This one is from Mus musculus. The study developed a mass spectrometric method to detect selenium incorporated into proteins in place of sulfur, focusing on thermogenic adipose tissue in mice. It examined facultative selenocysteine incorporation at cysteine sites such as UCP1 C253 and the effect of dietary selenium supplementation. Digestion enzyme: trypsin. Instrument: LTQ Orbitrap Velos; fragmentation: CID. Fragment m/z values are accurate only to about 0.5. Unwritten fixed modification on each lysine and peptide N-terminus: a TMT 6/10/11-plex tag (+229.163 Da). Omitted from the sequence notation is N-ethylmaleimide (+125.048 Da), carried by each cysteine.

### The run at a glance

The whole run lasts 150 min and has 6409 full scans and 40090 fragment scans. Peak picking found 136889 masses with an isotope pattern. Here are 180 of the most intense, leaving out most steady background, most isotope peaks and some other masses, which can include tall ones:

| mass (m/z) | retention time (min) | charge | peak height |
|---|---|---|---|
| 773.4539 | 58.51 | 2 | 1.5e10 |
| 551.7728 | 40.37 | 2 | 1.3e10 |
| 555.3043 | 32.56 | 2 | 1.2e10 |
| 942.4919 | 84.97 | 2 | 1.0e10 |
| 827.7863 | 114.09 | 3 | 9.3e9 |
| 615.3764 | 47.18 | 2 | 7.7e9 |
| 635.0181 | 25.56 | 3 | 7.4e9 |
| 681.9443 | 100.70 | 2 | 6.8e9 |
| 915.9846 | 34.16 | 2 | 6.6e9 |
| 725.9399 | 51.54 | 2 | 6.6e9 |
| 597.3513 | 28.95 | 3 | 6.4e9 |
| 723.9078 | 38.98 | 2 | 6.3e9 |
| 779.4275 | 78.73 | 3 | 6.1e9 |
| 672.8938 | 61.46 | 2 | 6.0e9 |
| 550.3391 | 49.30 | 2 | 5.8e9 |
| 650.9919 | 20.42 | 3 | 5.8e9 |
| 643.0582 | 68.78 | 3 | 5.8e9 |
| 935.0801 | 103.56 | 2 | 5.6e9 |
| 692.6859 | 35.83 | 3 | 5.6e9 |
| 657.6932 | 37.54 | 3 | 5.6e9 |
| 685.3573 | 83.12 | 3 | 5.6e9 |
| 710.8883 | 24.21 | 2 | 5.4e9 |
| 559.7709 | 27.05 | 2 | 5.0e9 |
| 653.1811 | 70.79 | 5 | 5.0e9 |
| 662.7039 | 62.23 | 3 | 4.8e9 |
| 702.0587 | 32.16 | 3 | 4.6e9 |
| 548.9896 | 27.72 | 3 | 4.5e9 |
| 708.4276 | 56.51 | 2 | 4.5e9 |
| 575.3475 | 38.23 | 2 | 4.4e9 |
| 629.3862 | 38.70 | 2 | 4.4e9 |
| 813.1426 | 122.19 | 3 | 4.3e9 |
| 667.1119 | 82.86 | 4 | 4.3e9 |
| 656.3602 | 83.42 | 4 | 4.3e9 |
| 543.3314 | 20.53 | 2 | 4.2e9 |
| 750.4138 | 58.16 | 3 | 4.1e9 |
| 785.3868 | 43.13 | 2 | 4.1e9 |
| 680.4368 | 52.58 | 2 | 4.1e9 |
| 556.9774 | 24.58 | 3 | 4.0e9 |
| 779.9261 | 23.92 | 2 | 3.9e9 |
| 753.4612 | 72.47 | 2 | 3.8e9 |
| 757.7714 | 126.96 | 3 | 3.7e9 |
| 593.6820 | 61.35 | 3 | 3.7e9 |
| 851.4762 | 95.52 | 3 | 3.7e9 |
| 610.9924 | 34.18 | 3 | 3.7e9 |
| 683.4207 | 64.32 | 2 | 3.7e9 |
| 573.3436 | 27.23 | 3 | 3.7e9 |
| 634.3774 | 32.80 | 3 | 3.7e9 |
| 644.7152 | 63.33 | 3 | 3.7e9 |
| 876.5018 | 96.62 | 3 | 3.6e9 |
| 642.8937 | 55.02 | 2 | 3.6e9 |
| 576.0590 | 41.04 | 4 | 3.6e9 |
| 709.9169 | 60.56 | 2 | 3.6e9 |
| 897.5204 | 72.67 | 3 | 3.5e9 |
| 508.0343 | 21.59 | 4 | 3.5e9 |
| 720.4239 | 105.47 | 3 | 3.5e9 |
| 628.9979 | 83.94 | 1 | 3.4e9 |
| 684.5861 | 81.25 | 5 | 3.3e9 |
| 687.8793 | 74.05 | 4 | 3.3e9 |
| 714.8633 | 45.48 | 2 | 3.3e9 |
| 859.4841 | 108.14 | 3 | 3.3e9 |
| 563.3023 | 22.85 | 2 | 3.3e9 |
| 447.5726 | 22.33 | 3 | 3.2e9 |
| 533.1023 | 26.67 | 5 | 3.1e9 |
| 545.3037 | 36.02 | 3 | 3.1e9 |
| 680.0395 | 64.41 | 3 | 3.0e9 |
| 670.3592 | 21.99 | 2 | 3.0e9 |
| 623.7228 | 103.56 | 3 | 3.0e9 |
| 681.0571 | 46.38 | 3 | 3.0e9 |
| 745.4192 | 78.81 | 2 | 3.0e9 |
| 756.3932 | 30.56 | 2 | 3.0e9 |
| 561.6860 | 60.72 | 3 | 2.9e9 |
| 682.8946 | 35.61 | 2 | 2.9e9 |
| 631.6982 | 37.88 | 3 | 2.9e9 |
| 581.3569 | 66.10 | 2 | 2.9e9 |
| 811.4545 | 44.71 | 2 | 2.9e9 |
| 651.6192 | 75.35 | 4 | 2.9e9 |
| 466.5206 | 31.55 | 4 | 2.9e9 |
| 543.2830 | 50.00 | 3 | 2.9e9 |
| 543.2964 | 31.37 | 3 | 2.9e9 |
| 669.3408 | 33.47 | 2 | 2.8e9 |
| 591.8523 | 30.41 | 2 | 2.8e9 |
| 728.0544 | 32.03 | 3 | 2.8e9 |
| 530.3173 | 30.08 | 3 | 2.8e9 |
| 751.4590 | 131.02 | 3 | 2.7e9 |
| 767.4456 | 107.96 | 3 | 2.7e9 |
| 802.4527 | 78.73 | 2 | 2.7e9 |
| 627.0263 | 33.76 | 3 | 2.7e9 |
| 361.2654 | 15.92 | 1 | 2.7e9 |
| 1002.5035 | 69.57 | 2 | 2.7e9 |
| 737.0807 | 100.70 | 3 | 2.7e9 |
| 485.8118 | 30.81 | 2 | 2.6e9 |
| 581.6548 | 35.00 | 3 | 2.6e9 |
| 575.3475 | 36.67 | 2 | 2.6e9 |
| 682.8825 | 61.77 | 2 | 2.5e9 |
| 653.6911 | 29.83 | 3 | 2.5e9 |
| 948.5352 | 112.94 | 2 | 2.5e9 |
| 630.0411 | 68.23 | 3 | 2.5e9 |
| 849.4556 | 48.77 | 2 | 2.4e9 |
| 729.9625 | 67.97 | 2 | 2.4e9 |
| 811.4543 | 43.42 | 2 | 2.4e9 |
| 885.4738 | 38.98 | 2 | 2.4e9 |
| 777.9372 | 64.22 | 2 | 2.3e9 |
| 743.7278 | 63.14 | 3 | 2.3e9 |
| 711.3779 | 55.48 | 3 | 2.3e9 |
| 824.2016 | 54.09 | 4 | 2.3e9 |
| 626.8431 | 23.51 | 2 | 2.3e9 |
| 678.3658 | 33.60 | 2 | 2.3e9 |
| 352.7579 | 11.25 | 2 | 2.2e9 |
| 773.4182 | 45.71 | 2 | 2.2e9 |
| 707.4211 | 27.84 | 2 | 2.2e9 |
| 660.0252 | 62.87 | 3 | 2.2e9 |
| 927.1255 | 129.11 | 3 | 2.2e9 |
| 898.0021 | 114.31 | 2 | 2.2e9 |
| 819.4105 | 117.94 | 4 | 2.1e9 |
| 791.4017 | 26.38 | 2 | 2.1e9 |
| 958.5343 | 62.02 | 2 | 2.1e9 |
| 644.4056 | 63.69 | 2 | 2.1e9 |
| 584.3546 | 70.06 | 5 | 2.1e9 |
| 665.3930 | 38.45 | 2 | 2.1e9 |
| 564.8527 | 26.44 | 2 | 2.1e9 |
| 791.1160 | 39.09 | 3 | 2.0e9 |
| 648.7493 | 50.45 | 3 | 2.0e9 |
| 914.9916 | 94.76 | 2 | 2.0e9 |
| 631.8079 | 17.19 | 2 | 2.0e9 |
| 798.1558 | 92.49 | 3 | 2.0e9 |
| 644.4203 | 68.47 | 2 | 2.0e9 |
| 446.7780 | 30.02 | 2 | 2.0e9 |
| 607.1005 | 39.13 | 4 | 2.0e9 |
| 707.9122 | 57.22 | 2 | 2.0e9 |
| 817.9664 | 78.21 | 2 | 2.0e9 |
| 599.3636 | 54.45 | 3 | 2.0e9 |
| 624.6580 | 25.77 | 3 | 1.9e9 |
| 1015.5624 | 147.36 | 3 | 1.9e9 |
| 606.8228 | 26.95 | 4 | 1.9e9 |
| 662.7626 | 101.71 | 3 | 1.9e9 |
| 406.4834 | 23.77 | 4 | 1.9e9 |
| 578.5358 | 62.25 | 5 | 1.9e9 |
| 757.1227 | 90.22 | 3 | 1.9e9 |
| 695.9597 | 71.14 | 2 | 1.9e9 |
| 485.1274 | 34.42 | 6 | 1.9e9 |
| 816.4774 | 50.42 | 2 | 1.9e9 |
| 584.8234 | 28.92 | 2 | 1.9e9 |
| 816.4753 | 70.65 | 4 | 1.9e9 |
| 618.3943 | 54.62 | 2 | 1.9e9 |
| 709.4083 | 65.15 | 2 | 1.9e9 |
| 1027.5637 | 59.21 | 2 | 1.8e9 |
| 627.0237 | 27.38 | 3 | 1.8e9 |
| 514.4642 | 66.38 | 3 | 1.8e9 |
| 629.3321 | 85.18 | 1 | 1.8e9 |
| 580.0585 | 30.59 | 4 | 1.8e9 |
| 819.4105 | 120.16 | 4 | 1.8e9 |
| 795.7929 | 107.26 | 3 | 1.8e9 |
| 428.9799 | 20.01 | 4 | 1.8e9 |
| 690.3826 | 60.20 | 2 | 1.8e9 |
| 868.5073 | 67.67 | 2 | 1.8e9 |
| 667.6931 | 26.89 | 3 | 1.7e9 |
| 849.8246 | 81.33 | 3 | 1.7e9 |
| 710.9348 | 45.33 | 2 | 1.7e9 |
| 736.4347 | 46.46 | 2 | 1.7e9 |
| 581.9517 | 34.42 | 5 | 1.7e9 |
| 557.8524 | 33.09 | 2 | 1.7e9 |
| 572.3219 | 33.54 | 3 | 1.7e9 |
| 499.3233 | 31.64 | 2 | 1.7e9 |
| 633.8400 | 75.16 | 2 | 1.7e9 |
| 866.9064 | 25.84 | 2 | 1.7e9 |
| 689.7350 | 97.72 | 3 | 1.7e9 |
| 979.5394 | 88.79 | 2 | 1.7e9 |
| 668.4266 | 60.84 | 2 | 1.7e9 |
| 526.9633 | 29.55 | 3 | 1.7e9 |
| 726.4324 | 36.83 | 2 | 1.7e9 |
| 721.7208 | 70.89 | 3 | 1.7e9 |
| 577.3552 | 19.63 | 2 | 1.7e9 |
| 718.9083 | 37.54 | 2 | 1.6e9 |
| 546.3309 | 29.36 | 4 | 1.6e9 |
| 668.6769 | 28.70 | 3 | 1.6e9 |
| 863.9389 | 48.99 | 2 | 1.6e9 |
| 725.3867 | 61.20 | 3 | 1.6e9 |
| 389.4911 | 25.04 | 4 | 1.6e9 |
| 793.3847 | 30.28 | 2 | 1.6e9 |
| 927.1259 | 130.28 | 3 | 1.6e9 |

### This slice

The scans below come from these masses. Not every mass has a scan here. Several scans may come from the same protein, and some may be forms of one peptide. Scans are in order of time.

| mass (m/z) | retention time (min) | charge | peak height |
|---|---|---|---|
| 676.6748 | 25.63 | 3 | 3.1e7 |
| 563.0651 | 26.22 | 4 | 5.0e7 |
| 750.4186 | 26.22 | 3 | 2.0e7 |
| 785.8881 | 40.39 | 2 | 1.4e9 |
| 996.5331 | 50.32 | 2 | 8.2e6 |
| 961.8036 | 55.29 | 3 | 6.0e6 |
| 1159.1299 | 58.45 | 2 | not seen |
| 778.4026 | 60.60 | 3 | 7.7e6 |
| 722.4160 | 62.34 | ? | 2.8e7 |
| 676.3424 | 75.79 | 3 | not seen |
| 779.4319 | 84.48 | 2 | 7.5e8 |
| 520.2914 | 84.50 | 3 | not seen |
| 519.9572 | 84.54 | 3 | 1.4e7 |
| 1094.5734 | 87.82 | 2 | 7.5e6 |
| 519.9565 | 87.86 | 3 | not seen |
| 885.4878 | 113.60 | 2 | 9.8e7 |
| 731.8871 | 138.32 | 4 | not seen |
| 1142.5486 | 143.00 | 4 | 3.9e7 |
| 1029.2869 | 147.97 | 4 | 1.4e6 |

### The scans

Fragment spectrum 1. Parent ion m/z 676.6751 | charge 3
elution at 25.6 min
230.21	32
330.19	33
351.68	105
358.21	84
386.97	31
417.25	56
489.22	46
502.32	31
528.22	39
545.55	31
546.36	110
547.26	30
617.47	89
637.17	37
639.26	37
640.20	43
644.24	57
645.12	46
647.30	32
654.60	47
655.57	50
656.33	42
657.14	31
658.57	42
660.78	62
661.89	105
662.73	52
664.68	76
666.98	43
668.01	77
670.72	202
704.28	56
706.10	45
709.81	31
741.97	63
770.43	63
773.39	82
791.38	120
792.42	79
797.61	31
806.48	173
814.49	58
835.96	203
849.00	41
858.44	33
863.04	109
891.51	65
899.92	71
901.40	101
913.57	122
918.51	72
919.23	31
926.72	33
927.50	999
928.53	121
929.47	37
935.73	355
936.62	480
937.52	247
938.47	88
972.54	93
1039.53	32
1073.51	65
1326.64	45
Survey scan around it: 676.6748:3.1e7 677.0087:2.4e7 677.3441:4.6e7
What it could be: {"QMQSSFTASERELER": "secure"}
Identified fragments:
m/z 351.68: y5²⁺
m/z 358.21: b1
m/z 417.25: y3
m/z 489.22: b2
m/z 528.22: y4-H2O
m/z 546.36: y4
m/z 547.26: y4 M+1
m/z 617.47: b3
m/z 670.72: precursor-H2O³⁺
m/z 704.28: b4
m/z 741.97: b11²⁺
m/z 770.43: y13²⁺
m/z 773.39: b5-H2O
m/z 791.38: b5
m/z 792.42: b5 M+1
m/z 806.48: b12²⁺
m/z 814.49: y6-NH3
m/z 835.96: y14²⁺
m/z 863.04: b13²⁺
m/z 901.40: y7-NH3
m/z 918.51: y7
m/z 927.50: b14²⁺
m/z 972.54: y8-NH3
m/z 1039.53: b7
m/z 1073.51: y9-NH3
m/z 1326.64: b10

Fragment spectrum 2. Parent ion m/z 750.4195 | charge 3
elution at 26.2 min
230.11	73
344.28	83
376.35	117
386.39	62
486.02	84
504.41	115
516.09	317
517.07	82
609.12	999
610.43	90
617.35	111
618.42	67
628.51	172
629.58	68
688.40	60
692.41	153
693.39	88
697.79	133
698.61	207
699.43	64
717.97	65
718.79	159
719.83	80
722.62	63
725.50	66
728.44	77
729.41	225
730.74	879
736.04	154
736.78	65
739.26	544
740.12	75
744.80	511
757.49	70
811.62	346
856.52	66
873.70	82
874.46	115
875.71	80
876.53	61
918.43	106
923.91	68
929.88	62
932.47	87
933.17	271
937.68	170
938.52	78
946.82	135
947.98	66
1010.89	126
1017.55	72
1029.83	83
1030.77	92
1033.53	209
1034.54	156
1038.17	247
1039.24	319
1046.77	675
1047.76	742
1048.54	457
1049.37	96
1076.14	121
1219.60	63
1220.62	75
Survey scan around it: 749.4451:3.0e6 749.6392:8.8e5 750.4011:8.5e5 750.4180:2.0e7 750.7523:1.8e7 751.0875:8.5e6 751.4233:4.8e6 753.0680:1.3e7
What it could be: {"RLEEFEGEREQLQK": "secure"}
Identified fragments:
m/z 376.35: y1
m/z 386.39: b1
m/z 504.41: y2
m/z 516.09: y6²⁺
m/z 609.12: y8²⁺
m/z 610.43: b8²⁺ or b3-H2O
m/z 617.35: y3
m/z 628.51: b3
m/z 629.58: b3 M+1
m/z 688.40: b9²⁺
m/z 728.44: y4-NH3
m/z 729.41: a4
m/z 744.80: precursor-H2O³⁺
m/z 757.49: b4
m/z 811.62: y11²⁺
m/z 856.52: y5-H2O
m/z 873.70: b12²⁺
m/z 874.46: y5
m/z 932.47: y13²⁺
m/z 937.68: b13²⁺
m/z 1030.77: y6
m/z 1033.53: b6
m/z 1034.54: b6 M+1
m/z 1219.60: b8

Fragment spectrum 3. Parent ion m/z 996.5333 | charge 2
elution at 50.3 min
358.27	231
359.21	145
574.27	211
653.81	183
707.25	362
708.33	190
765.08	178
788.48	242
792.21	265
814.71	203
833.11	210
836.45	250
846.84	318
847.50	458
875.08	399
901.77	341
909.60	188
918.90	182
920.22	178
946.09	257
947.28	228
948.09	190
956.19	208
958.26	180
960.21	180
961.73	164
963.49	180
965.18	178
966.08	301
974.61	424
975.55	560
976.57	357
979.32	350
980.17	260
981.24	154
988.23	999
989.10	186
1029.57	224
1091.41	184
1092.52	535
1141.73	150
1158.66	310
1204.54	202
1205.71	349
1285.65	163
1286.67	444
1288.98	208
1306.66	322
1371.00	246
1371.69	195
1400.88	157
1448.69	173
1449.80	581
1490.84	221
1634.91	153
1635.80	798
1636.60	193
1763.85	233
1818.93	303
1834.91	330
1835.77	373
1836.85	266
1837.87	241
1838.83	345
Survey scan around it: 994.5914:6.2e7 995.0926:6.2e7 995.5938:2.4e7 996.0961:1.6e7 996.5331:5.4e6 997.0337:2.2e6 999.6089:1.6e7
What it could be: {"QWYQQQLTLAQEAR": "secure"}
Identified fragments:
m/z 358.27: b1
m/z 574.27: y5
m/z 707.25: b3
m/z 708.33: b3 M+1
m/z 788.48: y7
m/z 901.77: y8
m/z 963.49: b5
m/z 1029.57: y9
m/z 1091.41: b6
m/z 1204.54: b7
m/z 1285.65: y11
m/z 1400.88: b9-H2O
m/z 1448.69: y12
m/z 1634.91: y13

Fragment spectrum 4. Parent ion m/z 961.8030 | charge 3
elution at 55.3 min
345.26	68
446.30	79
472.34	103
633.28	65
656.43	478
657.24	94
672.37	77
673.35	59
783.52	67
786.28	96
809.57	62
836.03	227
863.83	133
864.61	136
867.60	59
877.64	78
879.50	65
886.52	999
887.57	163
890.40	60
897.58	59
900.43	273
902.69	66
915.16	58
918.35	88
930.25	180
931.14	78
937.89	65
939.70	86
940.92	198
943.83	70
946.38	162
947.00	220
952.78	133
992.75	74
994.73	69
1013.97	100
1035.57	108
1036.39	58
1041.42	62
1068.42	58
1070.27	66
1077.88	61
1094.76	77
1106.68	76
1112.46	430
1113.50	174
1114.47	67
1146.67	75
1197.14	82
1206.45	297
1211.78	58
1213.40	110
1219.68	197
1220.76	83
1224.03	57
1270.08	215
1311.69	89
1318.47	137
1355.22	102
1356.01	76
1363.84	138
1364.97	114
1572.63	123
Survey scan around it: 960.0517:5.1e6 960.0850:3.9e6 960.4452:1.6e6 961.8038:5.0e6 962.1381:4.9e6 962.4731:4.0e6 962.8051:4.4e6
What it could be: {"DTPENNPDTPFDFT[Formyl]PENYKR": "probable"}
Identified fragments:
m/z 345.26: b1
m/z 446.30: b2
m/z 672.37: b4
m/z 786.28: b5
m/z 809.57: y4
m/z 836.03: y11²⁺
m/z 886.52: y12²⁺
m/z 900.43: b6
m/z 943.83: y13²⁺
m/z 1035.57: y6
m/z 1036.39: y6 M+1
m/z 1106.68: y16²⁺
m/z 1112.46: b8
m/z 1113.50: b8 M+1
m/z 1213.40: b9
m/z 1219.68: y18²⁺
m/z 1270.08: y19²⁺
m/z 1311.69: y8
m/z 1355.22: b19²⁺
m/z 1572.63: b12

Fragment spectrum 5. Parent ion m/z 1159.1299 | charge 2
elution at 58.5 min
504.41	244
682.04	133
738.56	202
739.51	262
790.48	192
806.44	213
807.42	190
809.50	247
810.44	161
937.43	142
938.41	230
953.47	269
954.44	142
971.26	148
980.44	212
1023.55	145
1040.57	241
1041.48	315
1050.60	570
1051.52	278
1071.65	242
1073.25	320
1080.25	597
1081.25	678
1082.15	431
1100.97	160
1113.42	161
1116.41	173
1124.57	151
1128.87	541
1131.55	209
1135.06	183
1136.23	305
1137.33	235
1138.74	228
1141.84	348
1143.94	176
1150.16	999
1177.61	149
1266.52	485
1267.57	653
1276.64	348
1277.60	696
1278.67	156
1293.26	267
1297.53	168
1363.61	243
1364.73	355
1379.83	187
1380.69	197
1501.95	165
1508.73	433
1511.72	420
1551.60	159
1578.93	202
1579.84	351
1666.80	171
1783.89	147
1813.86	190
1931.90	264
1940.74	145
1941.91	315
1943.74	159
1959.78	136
What it could be: {"RFGSEFSPELQ[Deamidated]ASFQK": "probable", "RFGSEFSPELQASFQK as its M+1 isotope": "outside chance"}
Identified fragments (best match):
m/z 504.41: y2
m/z 738.56: y4
m/z 790.48: b12²⁺
m/z 806.44: b5
m/z 809.50: y5
m/z 810.44: y5 M+1
m/z 938.41: y6
m/z 953.47: b6
m/z 954.44: b6 M+1
m/z 1023.55: b7-NH3
m/z 1040.57: b7
m/z 1051.52: y7
m/z 1150.16: precursor-H2O²⁺
m/z 1266.52: b9
m/z 1277.60: y9
m/z 1278.67: y9 M+1
m/z 1364.73: y10
m/z 1379.83: b10
m/z 1380.69: b10 M+1
m/z 1508.73: b11
m/z 1511.72: y11
m/z 1579.84: b12
m/z 1666.80: b13
m/z 1813.86: b14
m/z 1931.90: y15
m/z 1941.91: b15

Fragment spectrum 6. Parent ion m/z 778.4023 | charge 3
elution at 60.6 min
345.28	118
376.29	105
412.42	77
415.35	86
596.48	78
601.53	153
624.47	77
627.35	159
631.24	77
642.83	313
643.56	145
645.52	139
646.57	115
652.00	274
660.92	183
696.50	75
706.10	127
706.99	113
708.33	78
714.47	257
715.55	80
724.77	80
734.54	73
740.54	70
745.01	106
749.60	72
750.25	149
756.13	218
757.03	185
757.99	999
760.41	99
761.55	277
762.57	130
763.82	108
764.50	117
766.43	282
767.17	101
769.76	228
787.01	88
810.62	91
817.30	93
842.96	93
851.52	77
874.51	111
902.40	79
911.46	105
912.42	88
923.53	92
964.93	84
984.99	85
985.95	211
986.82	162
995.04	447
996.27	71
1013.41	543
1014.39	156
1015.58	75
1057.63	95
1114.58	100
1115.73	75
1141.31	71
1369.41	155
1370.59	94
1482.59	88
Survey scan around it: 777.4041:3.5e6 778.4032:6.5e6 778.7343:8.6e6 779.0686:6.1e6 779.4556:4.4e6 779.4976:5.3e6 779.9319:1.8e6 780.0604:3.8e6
What it could be: {"NALVSHLD[Dehydrated]GTTPVCEDIGR": "uncertain", "NALVSHLDGT[Dehydrated]TPVCEDIGR": "outside chance"}
Identified fragments (best match):
m/z 345.28: y3
m/z 415.35: b2
m/z 627.35: b4
m/z 652.00: b11-H2O²⁺
m/z 660.92: b11²⁺
m/z 696.50: b5-H2O
m/z 714.47: b5
m/z 715.55: b5 M+1
m/z 810.62: y14²⁺
m/z 817.30: y6
m/z 851.52: b6
m/z 985.95: b16-H2O²⁺
m/z 995.04: b16²⁺
m/z 1013.41: y8
m/z 1014.39: y8 M+1
m/z 1114.58: y9
m/z 1115.73: y9 M+1
m/z 1369.41: y12
m/z 1370.59: y12 M+1
m/z 1482.59: y13

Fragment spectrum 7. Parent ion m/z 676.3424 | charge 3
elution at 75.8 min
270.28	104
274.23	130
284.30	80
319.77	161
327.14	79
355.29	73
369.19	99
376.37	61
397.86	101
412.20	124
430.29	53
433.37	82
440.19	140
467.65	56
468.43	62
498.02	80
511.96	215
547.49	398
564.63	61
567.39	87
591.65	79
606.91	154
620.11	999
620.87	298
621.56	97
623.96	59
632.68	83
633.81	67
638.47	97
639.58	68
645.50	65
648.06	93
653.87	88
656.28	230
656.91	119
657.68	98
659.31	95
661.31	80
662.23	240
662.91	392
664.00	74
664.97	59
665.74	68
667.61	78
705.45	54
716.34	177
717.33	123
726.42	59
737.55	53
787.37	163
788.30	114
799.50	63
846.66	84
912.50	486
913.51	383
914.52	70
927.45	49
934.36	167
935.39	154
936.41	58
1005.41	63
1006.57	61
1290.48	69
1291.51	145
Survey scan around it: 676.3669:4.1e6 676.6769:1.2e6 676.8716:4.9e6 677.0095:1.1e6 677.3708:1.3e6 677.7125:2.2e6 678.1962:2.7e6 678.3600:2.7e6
What it could be: {"LSHAVGCAFAACLER": "secure"}
Identified fragments:
m/z 284.30: b3²⁺
m/z 319.77: b4²⁺
m/z 369.19: b5²⁺
m/z 397.86: b6²⁺
m/z 412.20: b2-H2O
m/z 430.29: b2
m/z 467.65: y7²⁺
m/z 511.96: b7²⁺
m/z 547.49: b8²⁺
m/z 567.39: b3
m/z 638.47: b4
m/z 656.28: b10²⁺
m/z 716.34: y5
m/z 737.55: b5
m/z 787.37: y6
m/z 799.50: y13²⁺
m/z 934.36: y7
m/z 1005.41: y8
m/z 1290.48: y10

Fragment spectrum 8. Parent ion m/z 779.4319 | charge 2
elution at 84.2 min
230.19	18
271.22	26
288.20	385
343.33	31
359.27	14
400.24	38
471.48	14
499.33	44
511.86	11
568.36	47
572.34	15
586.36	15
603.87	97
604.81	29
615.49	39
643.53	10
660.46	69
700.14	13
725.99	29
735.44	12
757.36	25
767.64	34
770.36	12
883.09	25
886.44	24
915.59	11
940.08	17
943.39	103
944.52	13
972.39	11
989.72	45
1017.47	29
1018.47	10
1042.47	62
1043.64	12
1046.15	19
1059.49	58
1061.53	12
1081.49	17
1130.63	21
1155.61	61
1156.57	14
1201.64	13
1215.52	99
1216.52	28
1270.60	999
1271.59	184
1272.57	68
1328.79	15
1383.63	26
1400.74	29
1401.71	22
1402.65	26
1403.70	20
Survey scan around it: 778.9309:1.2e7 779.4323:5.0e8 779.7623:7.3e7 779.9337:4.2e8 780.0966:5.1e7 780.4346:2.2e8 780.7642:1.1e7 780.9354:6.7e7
What it could be: {"LGVSCEVIDLR": "secure"}
Identified fragments:
m/z 271.22: y2-NH3
m/z 288.20: y2
m/z 343.33: b1
m/z 400.24: b2
m/z 499.33: b3
m/z 568.36: b4-H2O
m/z 586.36: b4
m/z 615.49: y5
m/z 943.39: b6
m/z 944.52: b6 M+1
m/z 1059.49: y8
m/z 1155.61: b8
m/z 1156.57: b8 M+1
m/z 1215.52: y10
m/z 1216.52: y10 M+1
m/z 1270.60: b9
m/z 1271.59: b9 M+1
m/z 1383.63: b10

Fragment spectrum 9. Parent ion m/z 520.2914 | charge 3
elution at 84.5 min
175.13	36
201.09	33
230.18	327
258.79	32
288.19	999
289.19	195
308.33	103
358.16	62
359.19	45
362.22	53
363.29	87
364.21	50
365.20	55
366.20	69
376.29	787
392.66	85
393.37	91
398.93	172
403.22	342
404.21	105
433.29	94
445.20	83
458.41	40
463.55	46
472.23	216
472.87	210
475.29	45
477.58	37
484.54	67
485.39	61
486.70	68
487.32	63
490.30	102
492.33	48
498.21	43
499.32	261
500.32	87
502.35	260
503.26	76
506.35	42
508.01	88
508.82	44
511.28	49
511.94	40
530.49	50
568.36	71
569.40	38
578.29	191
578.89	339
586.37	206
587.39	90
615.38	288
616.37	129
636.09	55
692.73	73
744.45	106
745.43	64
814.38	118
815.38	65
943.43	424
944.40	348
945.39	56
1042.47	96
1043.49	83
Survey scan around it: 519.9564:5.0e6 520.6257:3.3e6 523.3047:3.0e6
What it could be: {"LGVSCEVIDLR as its M+1 isotope": "secure"}
Identified fragments:
m/z 175.13: y1
m/z 258.79: y4²⁺
m/z 288.19: y2
m/z 308.33: y5²⁺
m/z 398.93: b5-H2O²⁺
m/z 403.22: y3
m/z 404.21: y3 M+1
m/z 472.23: b6²⁺
m/z 486.70: y7²⁺
m/z 498.21: y4-H2O
m/z 499.32: b3
m/z 500.32: b3 M+1
m/z 568.36: b4-H2O
m/z 578.29: b8²⁺
m/z 586.37: b4
m/z 587.39: b4 M+1
m/z 615.38: y5
m/z 616.37: y5 M+1
m/z 744.45: y6
m/z 745.43: y6 M+1
m/z 814.38: b5
m/z 815.38: b5 M+1
m/z 943.43: b6
m/z 1042.47: b7 or y8-NH3

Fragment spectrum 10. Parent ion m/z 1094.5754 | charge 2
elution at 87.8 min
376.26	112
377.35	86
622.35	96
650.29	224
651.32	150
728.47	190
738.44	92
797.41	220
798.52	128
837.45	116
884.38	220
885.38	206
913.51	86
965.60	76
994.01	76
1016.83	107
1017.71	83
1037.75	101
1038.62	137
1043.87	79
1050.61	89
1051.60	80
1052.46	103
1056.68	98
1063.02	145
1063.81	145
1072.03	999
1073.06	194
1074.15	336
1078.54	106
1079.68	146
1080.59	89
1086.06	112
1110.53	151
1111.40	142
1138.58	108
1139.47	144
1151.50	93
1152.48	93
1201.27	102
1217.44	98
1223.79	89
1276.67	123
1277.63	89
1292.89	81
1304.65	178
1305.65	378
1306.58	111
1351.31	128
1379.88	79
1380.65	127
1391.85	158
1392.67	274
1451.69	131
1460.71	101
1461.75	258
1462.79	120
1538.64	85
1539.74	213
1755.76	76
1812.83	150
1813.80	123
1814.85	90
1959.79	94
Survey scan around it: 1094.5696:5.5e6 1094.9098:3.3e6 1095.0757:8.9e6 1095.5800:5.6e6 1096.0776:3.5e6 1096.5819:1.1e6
What it could be: {"FGSEFSPELQAS[Formyl]FQK": "favoured"}
Identified fragments:
m/z 376.26: y1
m/z 622.35: a4
m/z 650.29: b4
m/z 651.32: y3
m/z 797.41: b5
m/z 798.52: b5 M+1
m/z 837.45: y5
m/z 884.38: b6
m/z 965.60: y6
m/z 1078.54: y7
m/z 1110.53: b8
m/z 1304.65: y9
m/z 1538.64: y11
m/z 1812.83: b14
m/z 1813.80: b14 M+1

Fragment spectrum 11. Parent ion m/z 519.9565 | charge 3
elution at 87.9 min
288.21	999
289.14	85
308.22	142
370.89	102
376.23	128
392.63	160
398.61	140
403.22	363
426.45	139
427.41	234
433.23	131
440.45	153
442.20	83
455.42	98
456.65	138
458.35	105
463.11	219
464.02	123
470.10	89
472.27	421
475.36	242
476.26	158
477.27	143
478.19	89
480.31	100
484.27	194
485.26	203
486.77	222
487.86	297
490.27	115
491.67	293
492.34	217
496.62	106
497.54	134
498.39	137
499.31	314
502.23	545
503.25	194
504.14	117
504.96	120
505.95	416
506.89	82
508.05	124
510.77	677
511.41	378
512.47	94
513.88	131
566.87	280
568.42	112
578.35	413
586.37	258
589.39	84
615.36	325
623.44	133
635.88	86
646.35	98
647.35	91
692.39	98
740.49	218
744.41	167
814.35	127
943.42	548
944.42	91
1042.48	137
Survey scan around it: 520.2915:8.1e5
Same neutral mass as scan 8, in a different charge state, but 4 min later. Shared peaks include that scan's b3, b4, b6, y2 and y5.
What it could be: {"LGVSCEVIDLR": "secure"}
Identified fragments:
m/z 288.21: y2
m/z 308.22: y5²⁺
m/z 403.22: y3
m/z 472.27: b6²⁺
m/z 486.77: y7²⁺
m/z 499.31: b3
m/z 578.35: b8²⁺
m/z 586.37: b4
m/z 615.36: y5
m/z 635.88: b9²⁺
m/z 692.39: b10²⁺
m/z 744.41: y6
m/z 814.35: b5
m/z 943.42: b6
m/z 944.42: b6 M+1
m/z 1042.48: b7 or y8-NH3

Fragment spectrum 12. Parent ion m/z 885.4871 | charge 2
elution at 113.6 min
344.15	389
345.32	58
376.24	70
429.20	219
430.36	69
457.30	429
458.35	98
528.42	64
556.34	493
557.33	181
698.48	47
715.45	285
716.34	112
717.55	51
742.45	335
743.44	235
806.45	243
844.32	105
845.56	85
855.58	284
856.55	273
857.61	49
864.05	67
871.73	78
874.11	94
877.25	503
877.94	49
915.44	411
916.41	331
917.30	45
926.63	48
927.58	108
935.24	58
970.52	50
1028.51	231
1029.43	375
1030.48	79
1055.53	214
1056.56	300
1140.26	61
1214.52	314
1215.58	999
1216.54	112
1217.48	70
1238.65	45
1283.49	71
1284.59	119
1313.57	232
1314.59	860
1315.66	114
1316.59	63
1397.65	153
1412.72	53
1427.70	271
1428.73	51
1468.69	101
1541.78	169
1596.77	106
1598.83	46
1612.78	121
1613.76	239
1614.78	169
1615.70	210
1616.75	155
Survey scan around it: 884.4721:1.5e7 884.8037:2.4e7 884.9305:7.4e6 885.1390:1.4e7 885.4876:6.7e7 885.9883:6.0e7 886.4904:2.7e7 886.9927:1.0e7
What it could be: {"NIVWIAECIAQR": "secure"}
Identified fragments:
m/z 344.15: b1
m/z 429.20: a2
m/z 457.30: b2
m/z 458.35: b2 M+1
m/z 528.42: a3
m/z 556.34: b3
m/z 557.33: b3 M+1
m/z 698.48: y5-NH3
m/z 715.45: y5
m/z 716.34: y5 M+1
m/z 742.45: b4
m/z 844.32: y6
m/z 855.58: b5
m/z 915.44: y7
m/z 926.63: b6
m/z 1028.51: y8
m/z 1055.53: b7
m/z 1214.52: y9
m/z 1283.49: b8
m/z 1313.57: y10

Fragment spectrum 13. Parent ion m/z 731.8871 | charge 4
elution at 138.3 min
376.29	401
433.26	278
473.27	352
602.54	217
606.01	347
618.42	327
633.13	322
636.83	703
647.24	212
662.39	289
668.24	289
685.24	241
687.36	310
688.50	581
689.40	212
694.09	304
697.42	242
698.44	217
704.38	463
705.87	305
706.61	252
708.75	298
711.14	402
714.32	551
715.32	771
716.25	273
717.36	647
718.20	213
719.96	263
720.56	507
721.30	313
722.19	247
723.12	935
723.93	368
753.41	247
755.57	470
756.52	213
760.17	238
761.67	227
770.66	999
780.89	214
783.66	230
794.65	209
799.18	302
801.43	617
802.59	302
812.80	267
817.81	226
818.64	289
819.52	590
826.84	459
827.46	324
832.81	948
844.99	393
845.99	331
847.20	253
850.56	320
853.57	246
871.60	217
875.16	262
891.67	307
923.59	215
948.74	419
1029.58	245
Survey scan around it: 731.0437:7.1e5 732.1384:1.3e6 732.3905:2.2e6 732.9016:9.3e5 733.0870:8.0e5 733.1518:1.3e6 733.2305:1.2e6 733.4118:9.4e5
What it could be: {"EITDLCNELESLKNAVEHQR": "secure"}
Identified fragments:
m/z 662.39: y9²⁺
m/z 668.24: y5
m/z 688.50: b4
m/z 689.40: b4 M+1
m/z 705.87: y10²⁺
m/z 770.66: y11²⁺
m/z 801.43: b5 or b11²⁺
m/z 826.84: y12²⁺
m/z 853.57: y7
m/z 891.67: y13²⁺
m/z 948.74: y14²⁺
m/z 1029.58: b6

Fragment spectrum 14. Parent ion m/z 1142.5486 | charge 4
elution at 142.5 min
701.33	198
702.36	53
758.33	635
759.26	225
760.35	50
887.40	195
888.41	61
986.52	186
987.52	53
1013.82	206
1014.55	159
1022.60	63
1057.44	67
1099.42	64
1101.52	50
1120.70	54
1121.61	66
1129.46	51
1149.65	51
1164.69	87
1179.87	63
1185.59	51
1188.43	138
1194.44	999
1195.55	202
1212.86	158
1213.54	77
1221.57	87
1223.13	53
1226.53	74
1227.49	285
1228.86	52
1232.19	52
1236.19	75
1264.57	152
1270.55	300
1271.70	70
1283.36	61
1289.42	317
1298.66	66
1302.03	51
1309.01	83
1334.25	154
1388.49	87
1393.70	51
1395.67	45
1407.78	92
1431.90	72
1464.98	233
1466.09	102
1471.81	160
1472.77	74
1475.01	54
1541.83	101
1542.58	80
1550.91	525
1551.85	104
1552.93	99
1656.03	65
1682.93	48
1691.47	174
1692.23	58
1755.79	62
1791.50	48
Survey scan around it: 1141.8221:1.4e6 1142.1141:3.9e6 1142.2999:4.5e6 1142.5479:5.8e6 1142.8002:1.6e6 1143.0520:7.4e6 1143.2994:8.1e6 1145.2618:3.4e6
What it could be: no peptide assigned

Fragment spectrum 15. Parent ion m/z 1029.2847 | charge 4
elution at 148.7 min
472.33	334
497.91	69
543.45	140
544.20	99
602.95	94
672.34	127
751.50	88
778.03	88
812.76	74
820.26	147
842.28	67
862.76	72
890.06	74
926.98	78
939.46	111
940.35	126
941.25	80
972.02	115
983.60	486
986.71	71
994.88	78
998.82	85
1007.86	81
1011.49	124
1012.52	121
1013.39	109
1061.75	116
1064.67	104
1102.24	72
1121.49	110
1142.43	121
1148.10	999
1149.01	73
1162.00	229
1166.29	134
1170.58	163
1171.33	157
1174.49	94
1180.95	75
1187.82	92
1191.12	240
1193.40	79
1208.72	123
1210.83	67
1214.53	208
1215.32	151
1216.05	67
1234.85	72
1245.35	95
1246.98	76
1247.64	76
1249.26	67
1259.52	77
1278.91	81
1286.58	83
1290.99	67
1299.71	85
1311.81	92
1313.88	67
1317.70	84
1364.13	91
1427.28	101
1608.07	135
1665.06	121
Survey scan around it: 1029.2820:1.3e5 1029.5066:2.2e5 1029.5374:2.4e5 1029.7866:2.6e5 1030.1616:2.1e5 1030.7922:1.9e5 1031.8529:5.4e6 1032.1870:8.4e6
What it could be: {"LLISHEAPLTGGFASEISSTVQEECFLNLEAPISR as its M+1 isotope": "uncertain", "LLISHEAPLTGGFASEISSTVQ[Deamidated]EECFLNLEAPISR": "outside chance"}
Identified fragments (best match):
m/z 472.33: y4
m/z 543.45: y5
m/z 672.34: y6
m/z 862.76: b15²⁺
m/z 926.98: b16²⁺
m/z 983.60: b17²⁺
m/z 1061.75: b19-H2O²⁺
m/z 1121.49: b20²⁺
m/z 1170.58: b21²⁺
m/z 1234.85: b22²⁺
m/z 1364.13: b24²⁺
m/z 1608.07: b27²⁺
m/z 1665.06: b28²⁺

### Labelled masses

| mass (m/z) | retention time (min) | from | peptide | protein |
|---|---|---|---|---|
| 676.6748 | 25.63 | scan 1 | QMQSSFTASERELER | Ktn1 |
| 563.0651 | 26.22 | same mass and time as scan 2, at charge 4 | RLEEFEGEREQLQK | Golga3 |
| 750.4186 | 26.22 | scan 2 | RLEEFEGEREQLQK | Golga3 |
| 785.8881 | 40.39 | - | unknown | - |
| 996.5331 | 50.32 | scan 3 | QWYQQQLTLAQEAR | Golga3 |
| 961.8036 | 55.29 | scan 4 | DTPENNPDTPFDFT[Formyl]PENYKR | Ndufv2 |
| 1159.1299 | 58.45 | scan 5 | RFGSEFSPELQ[Deamidated]ASFQK | Hemoglobin fetal subunit beta (P02081) of Bos taurus (or a close relative), a contaminant |
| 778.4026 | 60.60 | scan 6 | NALVSHLD[Dehydrated]GTTPVCEDIGR (site uncertain) | Uqcrc1 |
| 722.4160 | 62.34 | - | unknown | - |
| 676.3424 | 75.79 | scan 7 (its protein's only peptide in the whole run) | LSHAVGCAFAACLER | Numb (or a close relative) (rests on one peptide) |
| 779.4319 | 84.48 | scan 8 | LGVSCEVIDLR | Bckdhb |
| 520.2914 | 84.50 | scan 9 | LGVSCEVIDLR as its M+1 isotope | Bckdhb |
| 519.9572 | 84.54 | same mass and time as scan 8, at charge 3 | LGVSCEVIDLR | Bckdhb |
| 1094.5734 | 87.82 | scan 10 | FGSEFSPELQAS[Formyl]FQK (uncertain) | Hemoglobin fetal subunit beta (P02081) of Bos taurus (or a close relative), a contaminant, if the peptide is right |
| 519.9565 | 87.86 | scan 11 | LGVSCEVIDLR | Bckdhb |
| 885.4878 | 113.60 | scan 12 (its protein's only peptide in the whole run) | NIVWIAECIAQR | Atp6v0d1 (rests on one peptide) |
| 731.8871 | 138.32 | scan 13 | EITDLCNELESLKNAVEHQR | Ktn1 |
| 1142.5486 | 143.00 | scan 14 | unknown | - |
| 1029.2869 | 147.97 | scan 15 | LLISHEAPLTGGFASEISSTVQEECFLNLEAPISR as its M+1 isotope (uncertain) | Bckdhb, if the peptide is right |

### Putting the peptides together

- Scans 1 and 13: 2 peptides of Kinectin (Ktn1, Q61595). These scans cover residues 983-1002 and 1153-1167 of its 1327 residues.
- Scans 2 and 3: 2 peptides of Golgin subfamily A member 3 (Golga3, P55937). These scans cover residues 572-585 and 669-682 of its 1487 residues.